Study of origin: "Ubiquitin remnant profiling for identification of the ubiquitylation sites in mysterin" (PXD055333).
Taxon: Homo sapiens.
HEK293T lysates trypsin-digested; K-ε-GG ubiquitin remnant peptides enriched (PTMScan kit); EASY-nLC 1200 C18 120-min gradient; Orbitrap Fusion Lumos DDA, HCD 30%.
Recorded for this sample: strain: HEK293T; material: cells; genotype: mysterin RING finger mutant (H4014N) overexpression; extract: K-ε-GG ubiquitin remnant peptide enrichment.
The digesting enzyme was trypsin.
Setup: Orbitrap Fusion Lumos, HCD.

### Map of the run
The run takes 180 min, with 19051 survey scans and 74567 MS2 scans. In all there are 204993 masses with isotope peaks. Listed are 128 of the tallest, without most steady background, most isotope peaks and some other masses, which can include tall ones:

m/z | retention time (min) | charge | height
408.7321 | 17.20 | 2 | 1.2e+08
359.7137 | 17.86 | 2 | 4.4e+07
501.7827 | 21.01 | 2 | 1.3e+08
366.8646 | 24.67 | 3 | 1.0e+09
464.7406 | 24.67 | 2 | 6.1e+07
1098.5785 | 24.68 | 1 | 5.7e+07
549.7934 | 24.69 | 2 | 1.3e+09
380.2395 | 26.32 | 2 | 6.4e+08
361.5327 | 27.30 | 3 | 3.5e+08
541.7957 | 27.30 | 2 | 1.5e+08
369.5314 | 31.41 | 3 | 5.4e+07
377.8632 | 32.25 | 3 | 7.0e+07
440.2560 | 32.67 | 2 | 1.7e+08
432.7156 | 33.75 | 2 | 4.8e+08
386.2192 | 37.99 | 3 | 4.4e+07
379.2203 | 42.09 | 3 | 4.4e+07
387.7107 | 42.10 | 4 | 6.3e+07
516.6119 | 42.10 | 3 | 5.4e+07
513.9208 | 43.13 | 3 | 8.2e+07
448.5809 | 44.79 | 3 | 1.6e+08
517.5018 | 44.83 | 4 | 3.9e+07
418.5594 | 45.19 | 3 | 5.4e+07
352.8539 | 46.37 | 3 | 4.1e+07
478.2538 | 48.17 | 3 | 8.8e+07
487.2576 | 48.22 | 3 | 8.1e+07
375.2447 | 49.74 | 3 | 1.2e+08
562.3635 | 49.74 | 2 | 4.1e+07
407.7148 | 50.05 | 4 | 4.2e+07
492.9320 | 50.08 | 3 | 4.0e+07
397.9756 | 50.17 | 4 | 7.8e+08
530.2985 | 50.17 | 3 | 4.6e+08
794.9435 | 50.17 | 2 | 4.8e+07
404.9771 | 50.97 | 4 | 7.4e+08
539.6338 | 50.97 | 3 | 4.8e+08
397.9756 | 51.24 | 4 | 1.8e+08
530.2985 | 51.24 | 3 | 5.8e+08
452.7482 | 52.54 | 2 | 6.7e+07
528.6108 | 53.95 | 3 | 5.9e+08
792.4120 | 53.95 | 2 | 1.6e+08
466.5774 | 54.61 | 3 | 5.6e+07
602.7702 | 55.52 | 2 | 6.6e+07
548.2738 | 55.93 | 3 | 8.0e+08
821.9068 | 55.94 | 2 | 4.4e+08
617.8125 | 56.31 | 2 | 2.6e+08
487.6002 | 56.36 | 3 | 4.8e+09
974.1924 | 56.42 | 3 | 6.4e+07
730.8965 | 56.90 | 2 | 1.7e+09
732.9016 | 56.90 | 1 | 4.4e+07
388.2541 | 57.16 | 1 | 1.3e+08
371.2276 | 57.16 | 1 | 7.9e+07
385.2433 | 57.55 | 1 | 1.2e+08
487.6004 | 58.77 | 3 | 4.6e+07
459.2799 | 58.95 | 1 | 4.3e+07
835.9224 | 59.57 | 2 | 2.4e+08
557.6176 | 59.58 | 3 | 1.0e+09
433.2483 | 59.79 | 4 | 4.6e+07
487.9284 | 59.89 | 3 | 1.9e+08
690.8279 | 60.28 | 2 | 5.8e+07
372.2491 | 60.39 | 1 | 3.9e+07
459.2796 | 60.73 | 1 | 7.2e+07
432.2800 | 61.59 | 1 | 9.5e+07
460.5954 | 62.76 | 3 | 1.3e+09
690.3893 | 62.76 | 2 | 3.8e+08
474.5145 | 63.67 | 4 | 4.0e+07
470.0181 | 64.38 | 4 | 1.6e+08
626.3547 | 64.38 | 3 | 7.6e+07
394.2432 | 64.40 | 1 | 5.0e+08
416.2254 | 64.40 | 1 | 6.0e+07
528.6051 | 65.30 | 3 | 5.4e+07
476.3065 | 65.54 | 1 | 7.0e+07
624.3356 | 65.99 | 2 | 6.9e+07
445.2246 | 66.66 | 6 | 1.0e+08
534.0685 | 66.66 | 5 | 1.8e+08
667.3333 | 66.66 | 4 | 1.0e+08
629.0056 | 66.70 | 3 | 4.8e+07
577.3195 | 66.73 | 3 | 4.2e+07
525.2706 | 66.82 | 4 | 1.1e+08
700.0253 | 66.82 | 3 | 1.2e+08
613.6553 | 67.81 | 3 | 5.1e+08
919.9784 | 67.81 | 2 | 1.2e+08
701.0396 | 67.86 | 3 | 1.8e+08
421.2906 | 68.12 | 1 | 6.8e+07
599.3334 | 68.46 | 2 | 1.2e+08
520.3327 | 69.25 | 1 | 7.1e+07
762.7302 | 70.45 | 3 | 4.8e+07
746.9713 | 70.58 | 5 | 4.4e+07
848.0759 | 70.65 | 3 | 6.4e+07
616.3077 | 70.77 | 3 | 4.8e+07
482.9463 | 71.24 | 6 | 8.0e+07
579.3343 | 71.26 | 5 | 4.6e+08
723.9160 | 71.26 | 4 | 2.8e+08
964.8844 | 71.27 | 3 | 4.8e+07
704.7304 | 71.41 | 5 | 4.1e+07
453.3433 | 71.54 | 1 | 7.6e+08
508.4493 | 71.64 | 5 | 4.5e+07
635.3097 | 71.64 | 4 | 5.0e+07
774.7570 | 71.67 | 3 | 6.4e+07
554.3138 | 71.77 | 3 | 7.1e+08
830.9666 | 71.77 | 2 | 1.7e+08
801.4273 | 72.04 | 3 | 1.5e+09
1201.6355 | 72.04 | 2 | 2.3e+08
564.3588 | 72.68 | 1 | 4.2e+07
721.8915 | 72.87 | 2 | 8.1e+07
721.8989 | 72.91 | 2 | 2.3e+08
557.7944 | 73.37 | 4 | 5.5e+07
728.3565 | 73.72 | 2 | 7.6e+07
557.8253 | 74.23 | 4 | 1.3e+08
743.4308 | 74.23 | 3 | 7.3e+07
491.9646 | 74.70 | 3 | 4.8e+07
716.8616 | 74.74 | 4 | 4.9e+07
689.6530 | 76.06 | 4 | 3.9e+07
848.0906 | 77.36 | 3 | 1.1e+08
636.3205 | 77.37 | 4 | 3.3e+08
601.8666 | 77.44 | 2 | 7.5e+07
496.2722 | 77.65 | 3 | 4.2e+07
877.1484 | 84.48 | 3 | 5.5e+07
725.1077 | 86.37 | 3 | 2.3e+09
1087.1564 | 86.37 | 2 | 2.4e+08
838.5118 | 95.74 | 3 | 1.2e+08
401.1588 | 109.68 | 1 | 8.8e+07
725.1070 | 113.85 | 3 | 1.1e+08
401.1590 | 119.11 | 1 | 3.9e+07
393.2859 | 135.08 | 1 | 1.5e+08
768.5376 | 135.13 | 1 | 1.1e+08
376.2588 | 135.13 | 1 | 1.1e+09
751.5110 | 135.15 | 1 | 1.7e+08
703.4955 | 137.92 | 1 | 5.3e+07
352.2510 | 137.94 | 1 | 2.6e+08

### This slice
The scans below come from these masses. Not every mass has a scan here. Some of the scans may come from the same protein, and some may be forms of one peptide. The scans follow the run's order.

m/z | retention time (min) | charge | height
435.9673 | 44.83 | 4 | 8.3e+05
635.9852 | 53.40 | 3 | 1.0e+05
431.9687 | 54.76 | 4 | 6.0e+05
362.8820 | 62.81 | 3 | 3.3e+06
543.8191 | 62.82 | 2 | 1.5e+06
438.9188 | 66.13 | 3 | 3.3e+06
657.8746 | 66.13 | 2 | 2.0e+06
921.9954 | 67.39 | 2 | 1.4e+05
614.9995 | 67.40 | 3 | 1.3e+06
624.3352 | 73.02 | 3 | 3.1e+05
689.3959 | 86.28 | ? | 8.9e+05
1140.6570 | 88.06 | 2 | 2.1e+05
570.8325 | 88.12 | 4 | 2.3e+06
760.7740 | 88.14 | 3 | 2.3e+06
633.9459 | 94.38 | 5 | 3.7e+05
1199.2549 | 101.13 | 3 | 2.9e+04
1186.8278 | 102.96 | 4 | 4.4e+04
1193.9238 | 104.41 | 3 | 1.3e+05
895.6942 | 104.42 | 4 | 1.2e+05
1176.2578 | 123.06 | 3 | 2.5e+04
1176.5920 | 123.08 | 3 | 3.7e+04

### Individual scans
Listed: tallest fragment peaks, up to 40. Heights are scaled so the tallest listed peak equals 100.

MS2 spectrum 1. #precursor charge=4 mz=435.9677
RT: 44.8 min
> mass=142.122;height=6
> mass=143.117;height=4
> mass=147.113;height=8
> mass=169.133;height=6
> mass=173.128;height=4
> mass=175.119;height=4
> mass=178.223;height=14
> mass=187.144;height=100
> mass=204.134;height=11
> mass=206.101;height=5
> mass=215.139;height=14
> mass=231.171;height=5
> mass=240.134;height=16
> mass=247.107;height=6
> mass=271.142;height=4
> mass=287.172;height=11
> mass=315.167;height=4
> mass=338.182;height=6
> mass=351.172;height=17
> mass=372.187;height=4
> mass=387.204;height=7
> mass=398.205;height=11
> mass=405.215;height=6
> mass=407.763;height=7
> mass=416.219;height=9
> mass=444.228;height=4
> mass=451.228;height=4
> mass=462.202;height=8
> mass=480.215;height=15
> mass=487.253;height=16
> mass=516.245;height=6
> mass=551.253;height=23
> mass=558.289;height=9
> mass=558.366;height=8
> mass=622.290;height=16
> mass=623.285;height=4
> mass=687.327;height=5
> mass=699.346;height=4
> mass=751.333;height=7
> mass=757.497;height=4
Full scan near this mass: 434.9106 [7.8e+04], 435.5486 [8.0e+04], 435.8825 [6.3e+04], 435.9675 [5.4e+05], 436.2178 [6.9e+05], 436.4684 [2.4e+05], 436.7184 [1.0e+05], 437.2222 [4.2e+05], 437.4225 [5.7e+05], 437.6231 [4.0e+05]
Rank 1: TIEKFEK[GG]EAAEM[Oxidation]GK, weak; TIEK[GG]FEKEAAEM[Oxidation]GK, weak
Assignments, taking the likeliest candidate:
y1 147.113
a2 187.144
y2 204.134
b2 215.139
y3-CH4SO 287.172
y3 351.172
int(EK[GG]) 372.187
int(EKF-H2O) 387.204
int(EKF) 405.215
y4-CH4SO 416.219
y4-H2O 462.202
y4 480.215
b7-NH3^2+ 487.253
y5 551.253
y6-CH4SO 558.289
y6 622.290
b11-NH3^2+ 687.327
y11^2+ 699.346
y7 751.333

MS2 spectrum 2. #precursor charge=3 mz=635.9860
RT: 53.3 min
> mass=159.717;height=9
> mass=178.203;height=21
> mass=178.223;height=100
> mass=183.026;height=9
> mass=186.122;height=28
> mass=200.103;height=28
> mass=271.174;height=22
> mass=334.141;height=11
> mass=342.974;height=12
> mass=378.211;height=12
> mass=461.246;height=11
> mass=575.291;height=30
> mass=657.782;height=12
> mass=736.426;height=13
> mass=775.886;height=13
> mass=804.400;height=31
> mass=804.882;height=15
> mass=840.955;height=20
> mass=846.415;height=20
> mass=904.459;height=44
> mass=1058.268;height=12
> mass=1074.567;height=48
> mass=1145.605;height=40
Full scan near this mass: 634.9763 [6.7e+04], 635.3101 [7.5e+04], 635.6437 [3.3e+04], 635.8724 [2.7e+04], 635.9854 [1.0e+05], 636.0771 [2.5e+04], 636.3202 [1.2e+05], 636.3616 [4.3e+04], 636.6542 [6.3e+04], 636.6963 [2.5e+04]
Rank 1: AAGVGEFEAGISK[GG]NGQTR, strong
Assignments:
b3 200.103
int(GEF) 334.141
y4 461.246
y5 575.291
y13^2+ 775.886
y14^2+ 804.400
y7 904.459
y9 1074.567
y10 1145.605

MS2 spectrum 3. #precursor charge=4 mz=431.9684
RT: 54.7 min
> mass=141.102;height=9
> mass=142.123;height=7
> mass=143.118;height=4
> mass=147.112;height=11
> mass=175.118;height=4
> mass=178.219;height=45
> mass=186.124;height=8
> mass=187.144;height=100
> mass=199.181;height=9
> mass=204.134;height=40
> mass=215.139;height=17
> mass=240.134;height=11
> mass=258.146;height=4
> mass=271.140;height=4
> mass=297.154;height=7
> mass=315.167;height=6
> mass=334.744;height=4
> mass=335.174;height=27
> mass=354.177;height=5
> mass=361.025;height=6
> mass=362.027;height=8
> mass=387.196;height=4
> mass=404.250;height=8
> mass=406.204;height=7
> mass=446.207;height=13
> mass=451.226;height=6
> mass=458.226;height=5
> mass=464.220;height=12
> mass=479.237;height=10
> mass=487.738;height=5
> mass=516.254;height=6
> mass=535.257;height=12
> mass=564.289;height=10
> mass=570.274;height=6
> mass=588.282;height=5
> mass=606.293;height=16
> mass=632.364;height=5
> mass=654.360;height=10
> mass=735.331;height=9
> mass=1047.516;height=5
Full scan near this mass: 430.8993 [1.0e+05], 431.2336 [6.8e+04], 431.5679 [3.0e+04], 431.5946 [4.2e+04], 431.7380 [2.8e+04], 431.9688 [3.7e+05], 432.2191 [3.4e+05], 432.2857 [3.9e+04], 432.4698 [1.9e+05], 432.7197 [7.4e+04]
Rank 1: TIEK[GG]FEKEAAEMGK, moderate; TIEKFEK[GG]EAAEMGK, very weak
Assignments, taking the likeliest candidate:
y1 147.112
y2-H2O 186.124
a2 187.144
y2 204.134
b2 215.139
int(EK-H2O) 240.134
int(EK) 258.146
y3 335.174
y4-H2O 446.207
int(EKEA) 458.226
y4 464.220
y9-H2O^2+ 487.738
y5 535.257
y10^2+ 570.274
y6-H2O 588.282
y6 606.293
y7 735.331

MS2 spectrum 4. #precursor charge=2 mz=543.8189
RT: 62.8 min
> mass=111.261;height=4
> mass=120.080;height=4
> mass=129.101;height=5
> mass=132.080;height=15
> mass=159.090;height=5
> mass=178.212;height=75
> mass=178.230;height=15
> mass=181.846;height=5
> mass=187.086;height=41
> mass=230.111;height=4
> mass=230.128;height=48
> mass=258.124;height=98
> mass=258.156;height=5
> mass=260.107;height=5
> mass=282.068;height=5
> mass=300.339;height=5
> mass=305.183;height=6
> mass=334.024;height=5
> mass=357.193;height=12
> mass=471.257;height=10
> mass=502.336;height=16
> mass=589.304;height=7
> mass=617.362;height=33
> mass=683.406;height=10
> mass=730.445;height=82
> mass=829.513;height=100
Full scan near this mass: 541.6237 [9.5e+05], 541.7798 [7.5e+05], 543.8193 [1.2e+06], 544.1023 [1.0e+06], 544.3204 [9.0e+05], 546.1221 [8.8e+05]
Rank 1: AWVLDK[GG]LK, strong; AWVLDKLK[GG], very weak
Assignments, taking the likeliest candidate:
y1-H2O 129.101
imm(W) 159.090
a2 230.128
b2 258.124
b3 357.193
int(LDK[GG]) 471.257
y3 502.336
y4 617.362
y5 730.445
y6 829.513

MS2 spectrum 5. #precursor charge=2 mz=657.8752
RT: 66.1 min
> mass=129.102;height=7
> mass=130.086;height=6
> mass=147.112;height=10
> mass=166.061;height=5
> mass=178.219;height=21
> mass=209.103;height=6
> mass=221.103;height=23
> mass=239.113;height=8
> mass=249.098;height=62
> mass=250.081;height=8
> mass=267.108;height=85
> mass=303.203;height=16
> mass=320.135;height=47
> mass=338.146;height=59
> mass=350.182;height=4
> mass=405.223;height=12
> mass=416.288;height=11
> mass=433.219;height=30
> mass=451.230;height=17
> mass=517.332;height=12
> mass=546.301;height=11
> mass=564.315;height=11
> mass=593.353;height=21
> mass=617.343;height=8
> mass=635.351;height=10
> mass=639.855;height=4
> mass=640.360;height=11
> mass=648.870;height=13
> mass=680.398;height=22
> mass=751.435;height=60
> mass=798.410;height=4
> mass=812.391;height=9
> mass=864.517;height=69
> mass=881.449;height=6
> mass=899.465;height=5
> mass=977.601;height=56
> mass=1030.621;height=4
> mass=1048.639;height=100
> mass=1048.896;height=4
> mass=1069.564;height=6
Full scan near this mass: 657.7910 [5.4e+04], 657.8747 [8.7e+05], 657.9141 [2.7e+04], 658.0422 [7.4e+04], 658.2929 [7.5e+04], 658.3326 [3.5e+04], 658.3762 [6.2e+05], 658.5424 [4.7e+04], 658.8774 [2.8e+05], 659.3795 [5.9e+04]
Rank 1: EHALLAYTLGVK, very strong
Assignments:
y1-H2O 129.102
y1-NH3 130.086
y1 147.112
int(HA) 209.103
a2 239.113
b2-H2O 249.098
b2 267.108
y3 303.203
b3-H2O 320.135
b3 338.146
y4 416.288
b4-H2O 433.219
b4 451.230
y5 517.332
b5-H2O 546.301
b5 564.315
y11^2+ 593.353
b6-H2O 617.343
b6 635.351
parent-H2O^2+ 648.870
y6 680.398
y7 751.435
b7 798.410
y8 864.517
b8-H2O 881.449
b8 899.465
y9 977.601
y10-H2O 1030.621
y10 1048.639
b10 1069.564

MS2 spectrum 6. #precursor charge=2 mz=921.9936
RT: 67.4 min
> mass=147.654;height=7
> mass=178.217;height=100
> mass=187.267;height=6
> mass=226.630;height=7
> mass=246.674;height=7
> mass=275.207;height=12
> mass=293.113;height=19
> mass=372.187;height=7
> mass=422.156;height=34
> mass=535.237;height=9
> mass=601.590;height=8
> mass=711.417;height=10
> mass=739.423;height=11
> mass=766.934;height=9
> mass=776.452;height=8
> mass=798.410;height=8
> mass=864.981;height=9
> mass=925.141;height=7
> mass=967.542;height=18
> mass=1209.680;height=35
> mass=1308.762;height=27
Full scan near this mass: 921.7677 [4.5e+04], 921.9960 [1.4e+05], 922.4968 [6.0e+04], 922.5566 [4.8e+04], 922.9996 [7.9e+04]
Rank 1: YEEIVK[GG]EVSTYIKK, very strong
Assignments:
y2 275.207
b2 293.113
int(K[GG]E) 372.187
b3 422.156
b4 535.237
y11^2+ 711.417
y6 739.423
y12-H2O^2+ 766.934
y8 967.542
y9 1209.680
y10 1308.762

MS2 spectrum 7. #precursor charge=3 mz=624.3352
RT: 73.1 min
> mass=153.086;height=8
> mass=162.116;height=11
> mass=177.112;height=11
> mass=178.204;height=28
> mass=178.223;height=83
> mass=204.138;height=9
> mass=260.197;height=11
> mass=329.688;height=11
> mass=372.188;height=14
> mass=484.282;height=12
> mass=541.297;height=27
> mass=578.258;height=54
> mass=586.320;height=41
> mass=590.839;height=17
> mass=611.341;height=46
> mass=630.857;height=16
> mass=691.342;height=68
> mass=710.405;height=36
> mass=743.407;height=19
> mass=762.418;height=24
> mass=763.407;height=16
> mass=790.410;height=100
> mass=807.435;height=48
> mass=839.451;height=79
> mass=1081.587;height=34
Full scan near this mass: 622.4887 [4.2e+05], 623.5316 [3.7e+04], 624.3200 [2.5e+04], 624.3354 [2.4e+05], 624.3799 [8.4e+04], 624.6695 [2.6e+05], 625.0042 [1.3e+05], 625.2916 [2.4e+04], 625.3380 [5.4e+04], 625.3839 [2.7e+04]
Rank 1: RYEEIVK[GG]EVSTYIK, very strong
Assignments:
y2 260.197
int(K[GG]E) 372.188
y8^2+ 541.297
b4 578.258
y5 611.341
b5 691.342
y6 710.405
a6 762.418
b6 790.410
y7 839.451
y8 1081.587

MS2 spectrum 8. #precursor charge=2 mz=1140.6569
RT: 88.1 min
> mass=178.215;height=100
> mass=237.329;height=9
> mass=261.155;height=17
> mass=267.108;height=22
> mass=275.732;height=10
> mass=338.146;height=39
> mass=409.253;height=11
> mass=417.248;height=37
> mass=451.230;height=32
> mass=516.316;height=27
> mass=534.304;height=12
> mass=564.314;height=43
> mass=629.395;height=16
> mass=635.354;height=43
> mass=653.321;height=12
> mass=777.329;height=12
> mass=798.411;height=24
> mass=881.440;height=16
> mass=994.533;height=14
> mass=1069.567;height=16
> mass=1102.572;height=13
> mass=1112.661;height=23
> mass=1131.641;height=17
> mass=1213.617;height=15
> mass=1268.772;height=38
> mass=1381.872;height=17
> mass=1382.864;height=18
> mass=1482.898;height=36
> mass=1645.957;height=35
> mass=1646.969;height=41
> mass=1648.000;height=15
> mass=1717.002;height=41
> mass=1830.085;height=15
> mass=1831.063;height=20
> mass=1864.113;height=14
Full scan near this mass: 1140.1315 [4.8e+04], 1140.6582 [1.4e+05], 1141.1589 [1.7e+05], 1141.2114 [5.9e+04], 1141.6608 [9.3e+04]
Relative to scan 5, the neutral mass is about 965.56 Da heavier. Recurring here: scan 5's b2, b3, b4, b5, b6, b7 and b10. Shifted by that mass: that scan's y1 to 1112.661 (y9 here), y3 to 1268.772 (y11 here), y4 to 1381.872 (y12 here), y5 to 1482.898 (y13 here), y6 to 1645.957 (y14 here).
Rank 1: EHALLAYTLGVK[GG]QLIVGVNK, very strong
Assignments:
y2 261.155
b2 267.108
b3 338.146
y4 417.248
b4 451.230
y5 516.316
b5 564.314
y6 629.395
b6 635.354
b7 798.411
b8-H2O 881.440
b9-H2O 994.533
b10 1069.567
y9 1112.661
parent-H2O^2+ 1131.641
y11 1268.772
y12 1381.872
y12 13C 1382.864
y13 1482.898
y14 1645.957
y14 13C 1646.969
y15 1717.002
y16 1830.085

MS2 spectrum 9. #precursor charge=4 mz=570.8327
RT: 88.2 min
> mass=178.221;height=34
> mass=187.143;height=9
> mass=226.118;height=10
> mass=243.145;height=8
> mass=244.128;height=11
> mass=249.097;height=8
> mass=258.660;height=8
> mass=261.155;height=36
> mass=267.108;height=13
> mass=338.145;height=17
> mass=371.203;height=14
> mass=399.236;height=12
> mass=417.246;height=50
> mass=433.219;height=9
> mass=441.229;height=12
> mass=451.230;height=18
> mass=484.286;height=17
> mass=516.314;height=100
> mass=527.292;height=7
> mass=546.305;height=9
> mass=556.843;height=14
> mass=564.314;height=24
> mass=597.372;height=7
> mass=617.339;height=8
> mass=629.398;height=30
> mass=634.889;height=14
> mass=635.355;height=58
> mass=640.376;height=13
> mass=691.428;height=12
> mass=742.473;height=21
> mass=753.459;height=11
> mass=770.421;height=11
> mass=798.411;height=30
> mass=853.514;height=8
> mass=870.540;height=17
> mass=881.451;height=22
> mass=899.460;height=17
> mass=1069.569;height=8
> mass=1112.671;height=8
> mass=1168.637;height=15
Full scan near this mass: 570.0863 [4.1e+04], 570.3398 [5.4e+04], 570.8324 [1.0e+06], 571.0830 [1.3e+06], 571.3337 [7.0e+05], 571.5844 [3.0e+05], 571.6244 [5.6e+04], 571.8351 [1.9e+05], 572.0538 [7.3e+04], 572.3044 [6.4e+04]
The same neutral mass as scan 8, at another charge and at about the same time. Recurring here: scan 8's b6, b7, b10, y2, y4, y5, y6 and y9.
Rank 1: EHALLAYTLGVK[GG]QLIVGVNK, very strong
Assignments:
b4^2+ 226.118
y2-H2O 243.145
y2-NH3 244.128
b2-H2O 249.097
y5^2+ 258.660
y2 261.155
b2 267.108
b3 338.145
int(K[GG]Q) 371.203
y4-H2O 399.236
y4 417.246
b4-H2O 433.219
b8-H2O^2+ 441.229
b4 451.230
int(K[GG]QL) 484.286
y5 516.314
int(GVK[GG]Q) 527.292
b5-H2O 546.305
y9^2+ 556.843
b5 564.314
int(K[GG]QLI) 597.372
b6-H2O 617.339
y6 629.398
y11^2+ 634.889
b6 635.355
y12^2+ 691.428
y7 742.473
a7 770.421
b7 798.411
y8-NH3 853.514
y8 870.540
b8-H2O 881.451
b8 899.460
b10 1069.569
y9 1112.671
b11 1168.637

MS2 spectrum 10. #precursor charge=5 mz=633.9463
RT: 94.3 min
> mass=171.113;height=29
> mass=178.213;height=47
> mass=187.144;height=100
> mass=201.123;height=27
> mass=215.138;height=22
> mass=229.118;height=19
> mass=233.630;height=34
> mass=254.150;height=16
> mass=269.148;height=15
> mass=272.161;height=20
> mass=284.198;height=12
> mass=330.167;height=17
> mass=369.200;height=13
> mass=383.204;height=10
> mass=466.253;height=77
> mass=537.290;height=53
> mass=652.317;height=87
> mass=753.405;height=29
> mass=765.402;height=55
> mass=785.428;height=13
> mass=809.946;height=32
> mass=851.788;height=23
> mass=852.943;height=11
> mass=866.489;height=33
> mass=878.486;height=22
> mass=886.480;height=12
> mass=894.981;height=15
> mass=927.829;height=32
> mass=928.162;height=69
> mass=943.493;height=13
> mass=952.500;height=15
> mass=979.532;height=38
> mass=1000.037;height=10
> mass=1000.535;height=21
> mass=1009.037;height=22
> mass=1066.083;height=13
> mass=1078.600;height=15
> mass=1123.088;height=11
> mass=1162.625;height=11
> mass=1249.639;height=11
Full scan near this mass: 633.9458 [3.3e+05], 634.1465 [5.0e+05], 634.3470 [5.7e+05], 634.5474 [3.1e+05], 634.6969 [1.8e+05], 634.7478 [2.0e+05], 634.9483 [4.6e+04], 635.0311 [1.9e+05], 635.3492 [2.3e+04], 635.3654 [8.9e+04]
Rank 1: GITIDISLWK[Trimethyl]FETSKYYVTIIDAPGHR, very weak; GITIDISLWKFETSK[Trimethyl]YYVTIIDAPGHR, very weak
Assignments, taking the likeliest candidate:
b2 171.113
int(IT-CO) 187.144
int(IS) 201.123
int(IT) 215.138
int(ID) 229.118
y4^2+ 233.630
b3-H2O 254.150
y5^2+ 269.148
b3 272.161
int(TID) 330.167
y3 369.200
y7^2+ 383.204
y4 466.253
y5 537.290
y6 652.317
y7 765.402
y21^3+ 851.788
y8 878.486
y23^3+ 927.829
y23^3+ 13C 928.162
y9 979.532
y10 1078.600

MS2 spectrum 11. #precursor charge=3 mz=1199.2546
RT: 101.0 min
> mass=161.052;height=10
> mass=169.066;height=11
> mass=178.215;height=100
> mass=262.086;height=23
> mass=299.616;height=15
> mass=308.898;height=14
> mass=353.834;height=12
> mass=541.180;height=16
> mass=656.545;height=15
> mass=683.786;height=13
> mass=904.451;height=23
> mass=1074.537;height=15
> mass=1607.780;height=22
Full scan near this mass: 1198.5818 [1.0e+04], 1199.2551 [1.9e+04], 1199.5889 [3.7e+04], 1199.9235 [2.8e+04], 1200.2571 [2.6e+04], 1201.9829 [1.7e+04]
Rank 1: NM[Oxidation]ITGTSQADC[Carbamidomethyl]AVLIVAAGVGEFEAGISK[GG]NGQTR, weak
Assignments:
b2 262.086
y7 904.451
y31^3+ 1074.537
y14 1607.780

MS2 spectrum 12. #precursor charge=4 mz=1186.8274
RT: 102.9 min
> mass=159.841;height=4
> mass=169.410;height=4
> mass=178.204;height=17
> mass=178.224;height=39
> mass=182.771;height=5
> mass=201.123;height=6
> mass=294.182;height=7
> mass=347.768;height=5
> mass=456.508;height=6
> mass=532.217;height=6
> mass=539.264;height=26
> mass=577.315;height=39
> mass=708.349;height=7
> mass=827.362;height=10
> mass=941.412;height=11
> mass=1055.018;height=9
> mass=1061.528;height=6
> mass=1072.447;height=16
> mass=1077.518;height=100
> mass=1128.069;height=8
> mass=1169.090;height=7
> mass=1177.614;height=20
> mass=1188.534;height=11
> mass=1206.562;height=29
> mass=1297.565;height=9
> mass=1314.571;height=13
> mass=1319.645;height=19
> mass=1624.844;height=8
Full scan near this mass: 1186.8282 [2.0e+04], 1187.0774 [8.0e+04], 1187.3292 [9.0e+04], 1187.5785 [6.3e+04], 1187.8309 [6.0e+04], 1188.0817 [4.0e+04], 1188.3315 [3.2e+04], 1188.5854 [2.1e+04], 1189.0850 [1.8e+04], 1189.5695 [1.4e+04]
Rank 1: EVSTYIK[GG]K[GG]IGYNPDTVAFVPISGWNGDNMLEPSANMPWFK, very weak
Assignments:
a2 201.123
y2 294.182
y9^2+ 539.264
y4 577.315
y5 708.349
y9 1077.518
b18^2+ 1128.069
b19-NH3^2+ 1169.090
b8 1177.614
y10 1206.562
y11 1319.645
b12 1624.844

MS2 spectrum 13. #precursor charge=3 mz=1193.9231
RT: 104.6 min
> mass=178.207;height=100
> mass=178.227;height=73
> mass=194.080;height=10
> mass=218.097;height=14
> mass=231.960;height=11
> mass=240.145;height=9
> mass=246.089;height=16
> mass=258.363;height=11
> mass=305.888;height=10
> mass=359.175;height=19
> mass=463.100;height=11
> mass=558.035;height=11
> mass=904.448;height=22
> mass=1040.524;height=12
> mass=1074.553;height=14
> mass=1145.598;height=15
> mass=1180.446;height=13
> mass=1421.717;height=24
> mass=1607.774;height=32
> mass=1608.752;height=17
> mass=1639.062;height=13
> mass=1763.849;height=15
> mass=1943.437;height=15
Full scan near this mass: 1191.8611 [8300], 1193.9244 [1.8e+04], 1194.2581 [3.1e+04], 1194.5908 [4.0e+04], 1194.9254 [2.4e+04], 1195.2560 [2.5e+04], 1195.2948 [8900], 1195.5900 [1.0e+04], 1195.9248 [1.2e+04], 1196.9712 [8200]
Relative to scan 2, the neutral mass is about 1673.81 Da heavier. The peaks in common include scan 2's y7, y9 and y10.
Rank 1: NMITGTSQADC[Carbamidomethyl]AVLIVAAGVGEFEAGISK[GG]NGQTR, weak
Assignments:
a2 218.097
b2 246.089
b3 359.175
y7 904.448
y9 1074.553
y10 1145.598
y12 1421.717
y14 1607.774
y16 1763.849

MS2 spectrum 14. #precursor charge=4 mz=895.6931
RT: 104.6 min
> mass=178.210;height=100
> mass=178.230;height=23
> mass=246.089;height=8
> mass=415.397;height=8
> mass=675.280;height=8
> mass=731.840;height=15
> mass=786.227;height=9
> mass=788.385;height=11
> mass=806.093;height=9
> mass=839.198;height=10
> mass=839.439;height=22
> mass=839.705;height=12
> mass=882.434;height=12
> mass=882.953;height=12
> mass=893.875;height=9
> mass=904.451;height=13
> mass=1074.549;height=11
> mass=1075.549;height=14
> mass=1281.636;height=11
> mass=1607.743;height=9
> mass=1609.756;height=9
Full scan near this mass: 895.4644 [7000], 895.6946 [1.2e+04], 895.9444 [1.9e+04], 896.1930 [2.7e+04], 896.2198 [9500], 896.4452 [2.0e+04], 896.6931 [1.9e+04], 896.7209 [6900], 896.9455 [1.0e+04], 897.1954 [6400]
Rank 1: NMITGTSQADC[Carbamidomethyl]AVLIVAAGVGEFEAGISK[GG]NGQTR, weak
Assignments:
b2 246.089
y16^2+ 882.434
y7 904.451
y9 1074.549
y9 13C 1075.549

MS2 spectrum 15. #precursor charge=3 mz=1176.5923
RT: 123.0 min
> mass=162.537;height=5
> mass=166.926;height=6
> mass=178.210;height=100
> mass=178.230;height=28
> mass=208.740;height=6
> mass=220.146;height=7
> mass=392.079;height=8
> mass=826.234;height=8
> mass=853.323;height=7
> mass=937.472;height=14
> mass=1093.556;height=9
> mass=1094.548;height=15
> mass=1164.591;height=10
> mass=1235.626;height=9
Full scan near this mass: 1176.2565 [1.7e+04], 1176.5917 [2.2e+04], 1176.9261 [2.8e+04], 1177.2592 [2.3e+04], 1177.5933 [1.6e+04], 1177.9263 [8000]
Rank 1: DFIK[GG]NMITGTSQADC[Carbamidomethyl]AVLIVAAGVGEFEAGISK at M+1, weak
Assignments:
y9 937.472
y11 1093.556
y22-NH3^2+ 1094.548
y12 1164.591
b10 1235.626

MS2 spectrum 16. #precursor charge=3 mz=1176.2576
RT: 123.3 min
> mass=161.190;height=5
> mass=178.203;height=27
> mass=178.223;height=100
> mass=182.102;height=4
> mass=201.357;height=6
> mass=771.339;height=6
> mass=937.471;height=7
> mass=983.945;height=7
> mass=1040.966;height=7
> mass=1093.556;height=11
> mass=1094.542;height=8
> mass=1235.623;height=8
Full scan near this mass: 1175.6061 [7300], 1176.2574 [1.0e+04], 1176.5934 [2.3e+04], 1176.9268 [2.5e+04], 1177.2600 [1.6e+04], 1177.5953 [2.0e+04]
Rank 1: DFIK[GG]NMITGTSQADC[Carbamidomethyl]AVLIVAAGVGEFEAGISK, weak
Assignments:
y9 937.471
b17^2+ 983.945
y11 1093.556
y22-NH3^2+ 1094.542
b10 1235.623

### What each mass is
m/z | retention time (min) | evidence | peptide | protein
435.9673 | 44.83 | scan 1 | TIEKFEK[GG]EAAEM[Oxidation]GK (site uncertain) | EEF1A1 (or a close relative)
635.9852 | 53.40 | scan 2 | AAGVGEFEAGISK[GG]NGQTR | EEF1A1 (or a close relative)
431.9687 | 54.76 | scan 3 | TIEK[GG]FEKEAAEMGK (site uncertain) | EEF1A1 (or a close relative)
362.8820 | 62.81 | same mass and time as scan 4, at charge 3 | AWVLDK[GG]LK (site uncertain) | EEF1A1 (or a close relative)
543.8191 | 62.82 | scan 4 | AWVLDK[GG]LK (site uncertain) | EEF1A1 (or a close relative)
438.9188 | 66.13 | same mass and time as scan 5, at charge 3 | EHALLAYTLGVK | EEF1A1 (or a close relative)
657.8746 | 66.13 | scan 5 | EHALLAYTLGVK | EEF1A1 (or a close relative)
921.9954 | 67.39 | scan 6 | YEEIVK[GG]EVSTYIKK | EEF1A1 (or a close relative)
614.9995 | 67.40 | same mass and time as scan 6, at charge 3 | YEEIVK[GG]EVSTYIKK | EEF1A1 (or a close relative)
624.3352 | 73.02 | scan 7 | RYEEIVK[GG]EVSTYIK | EEF1A1 (or a close relative)
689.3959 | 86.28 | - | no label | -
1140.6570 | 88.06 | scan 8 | EHALLAYTLGVK[GG]QLIVGVNK | EEF1A1 (or a close relative)
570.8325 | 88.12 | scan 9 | EHALLAYTLGVK[GG]QLIVGVNK | EEF1A1 (or a close relative)
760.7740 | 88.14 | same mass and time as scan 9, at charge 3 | EHALLAYTLGVK[GG]QLIVGVNK | EEF1A1 (or a close relative)
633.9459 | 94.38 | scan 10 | GITIDISLWK[Trimethyl]FETSKYYVTIIDAPGHR (only a guess) | EEF1A1 (or a close relative), if the peptide is right
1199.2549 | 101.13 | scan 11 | NM[Oxidation]ITGTSQADC[Carbamidomethyl]AVLIVAAGVGEFEAGISK[GG]NGQTR (uncertain) | EEF1A1 (or a close relative), if the peptide is right
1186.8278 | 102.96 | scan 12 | EVSTYIK[GG]K[GG]IGYNPDTVAFVPISGWNGDNMLEPSANMPWFK (only a guess) | EEF1A1 (or a close relative), if the peptide is right
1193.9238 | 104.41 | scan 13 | NMITGTSQADC[Carbamidomethyl]AVLIVAAGVGEFEAGISK[GG]NGQTR (uncertain) | EEF1A1 (or a close relative), if the peptide is right
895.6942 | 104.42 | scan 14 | NMITGTSQADC[Carbamidomethyl]AVLIVAAGVGEFEAGISK[GG]NGQTR (uncertain) | EEF1A1 (or a close relative), if the peptide is right
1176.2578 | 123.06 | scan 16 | DFIK[GG]NMITGTSQADC[Carbamidomethyl]AVLIVAAGVGEFEAGISK (uncertain) | EEF1A1 (or a close relative), if the peptide is right
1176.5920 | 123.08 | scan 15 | DFIK[GG]NMITGTSQADC[Carbamidomethyl]AVLIVAAGVGEFEAGISK at M+1 (uncertain) | EEF1A1 (or a close relative), if the peptide is right

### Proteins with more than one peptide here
- Scans 1, 2, 3, 4, 5, 6, 7, 8 and 9: 7 peptides of Elongation factor 1-alpha 1 (EEF1A1, P68104). These scans cover residues 38-51, 57-64, 117-154 and 166-180 of its 462 residues. Each could also come from a close relative. Scans 10, 11, 12, 13, 14, 15 and 16 may belong here too.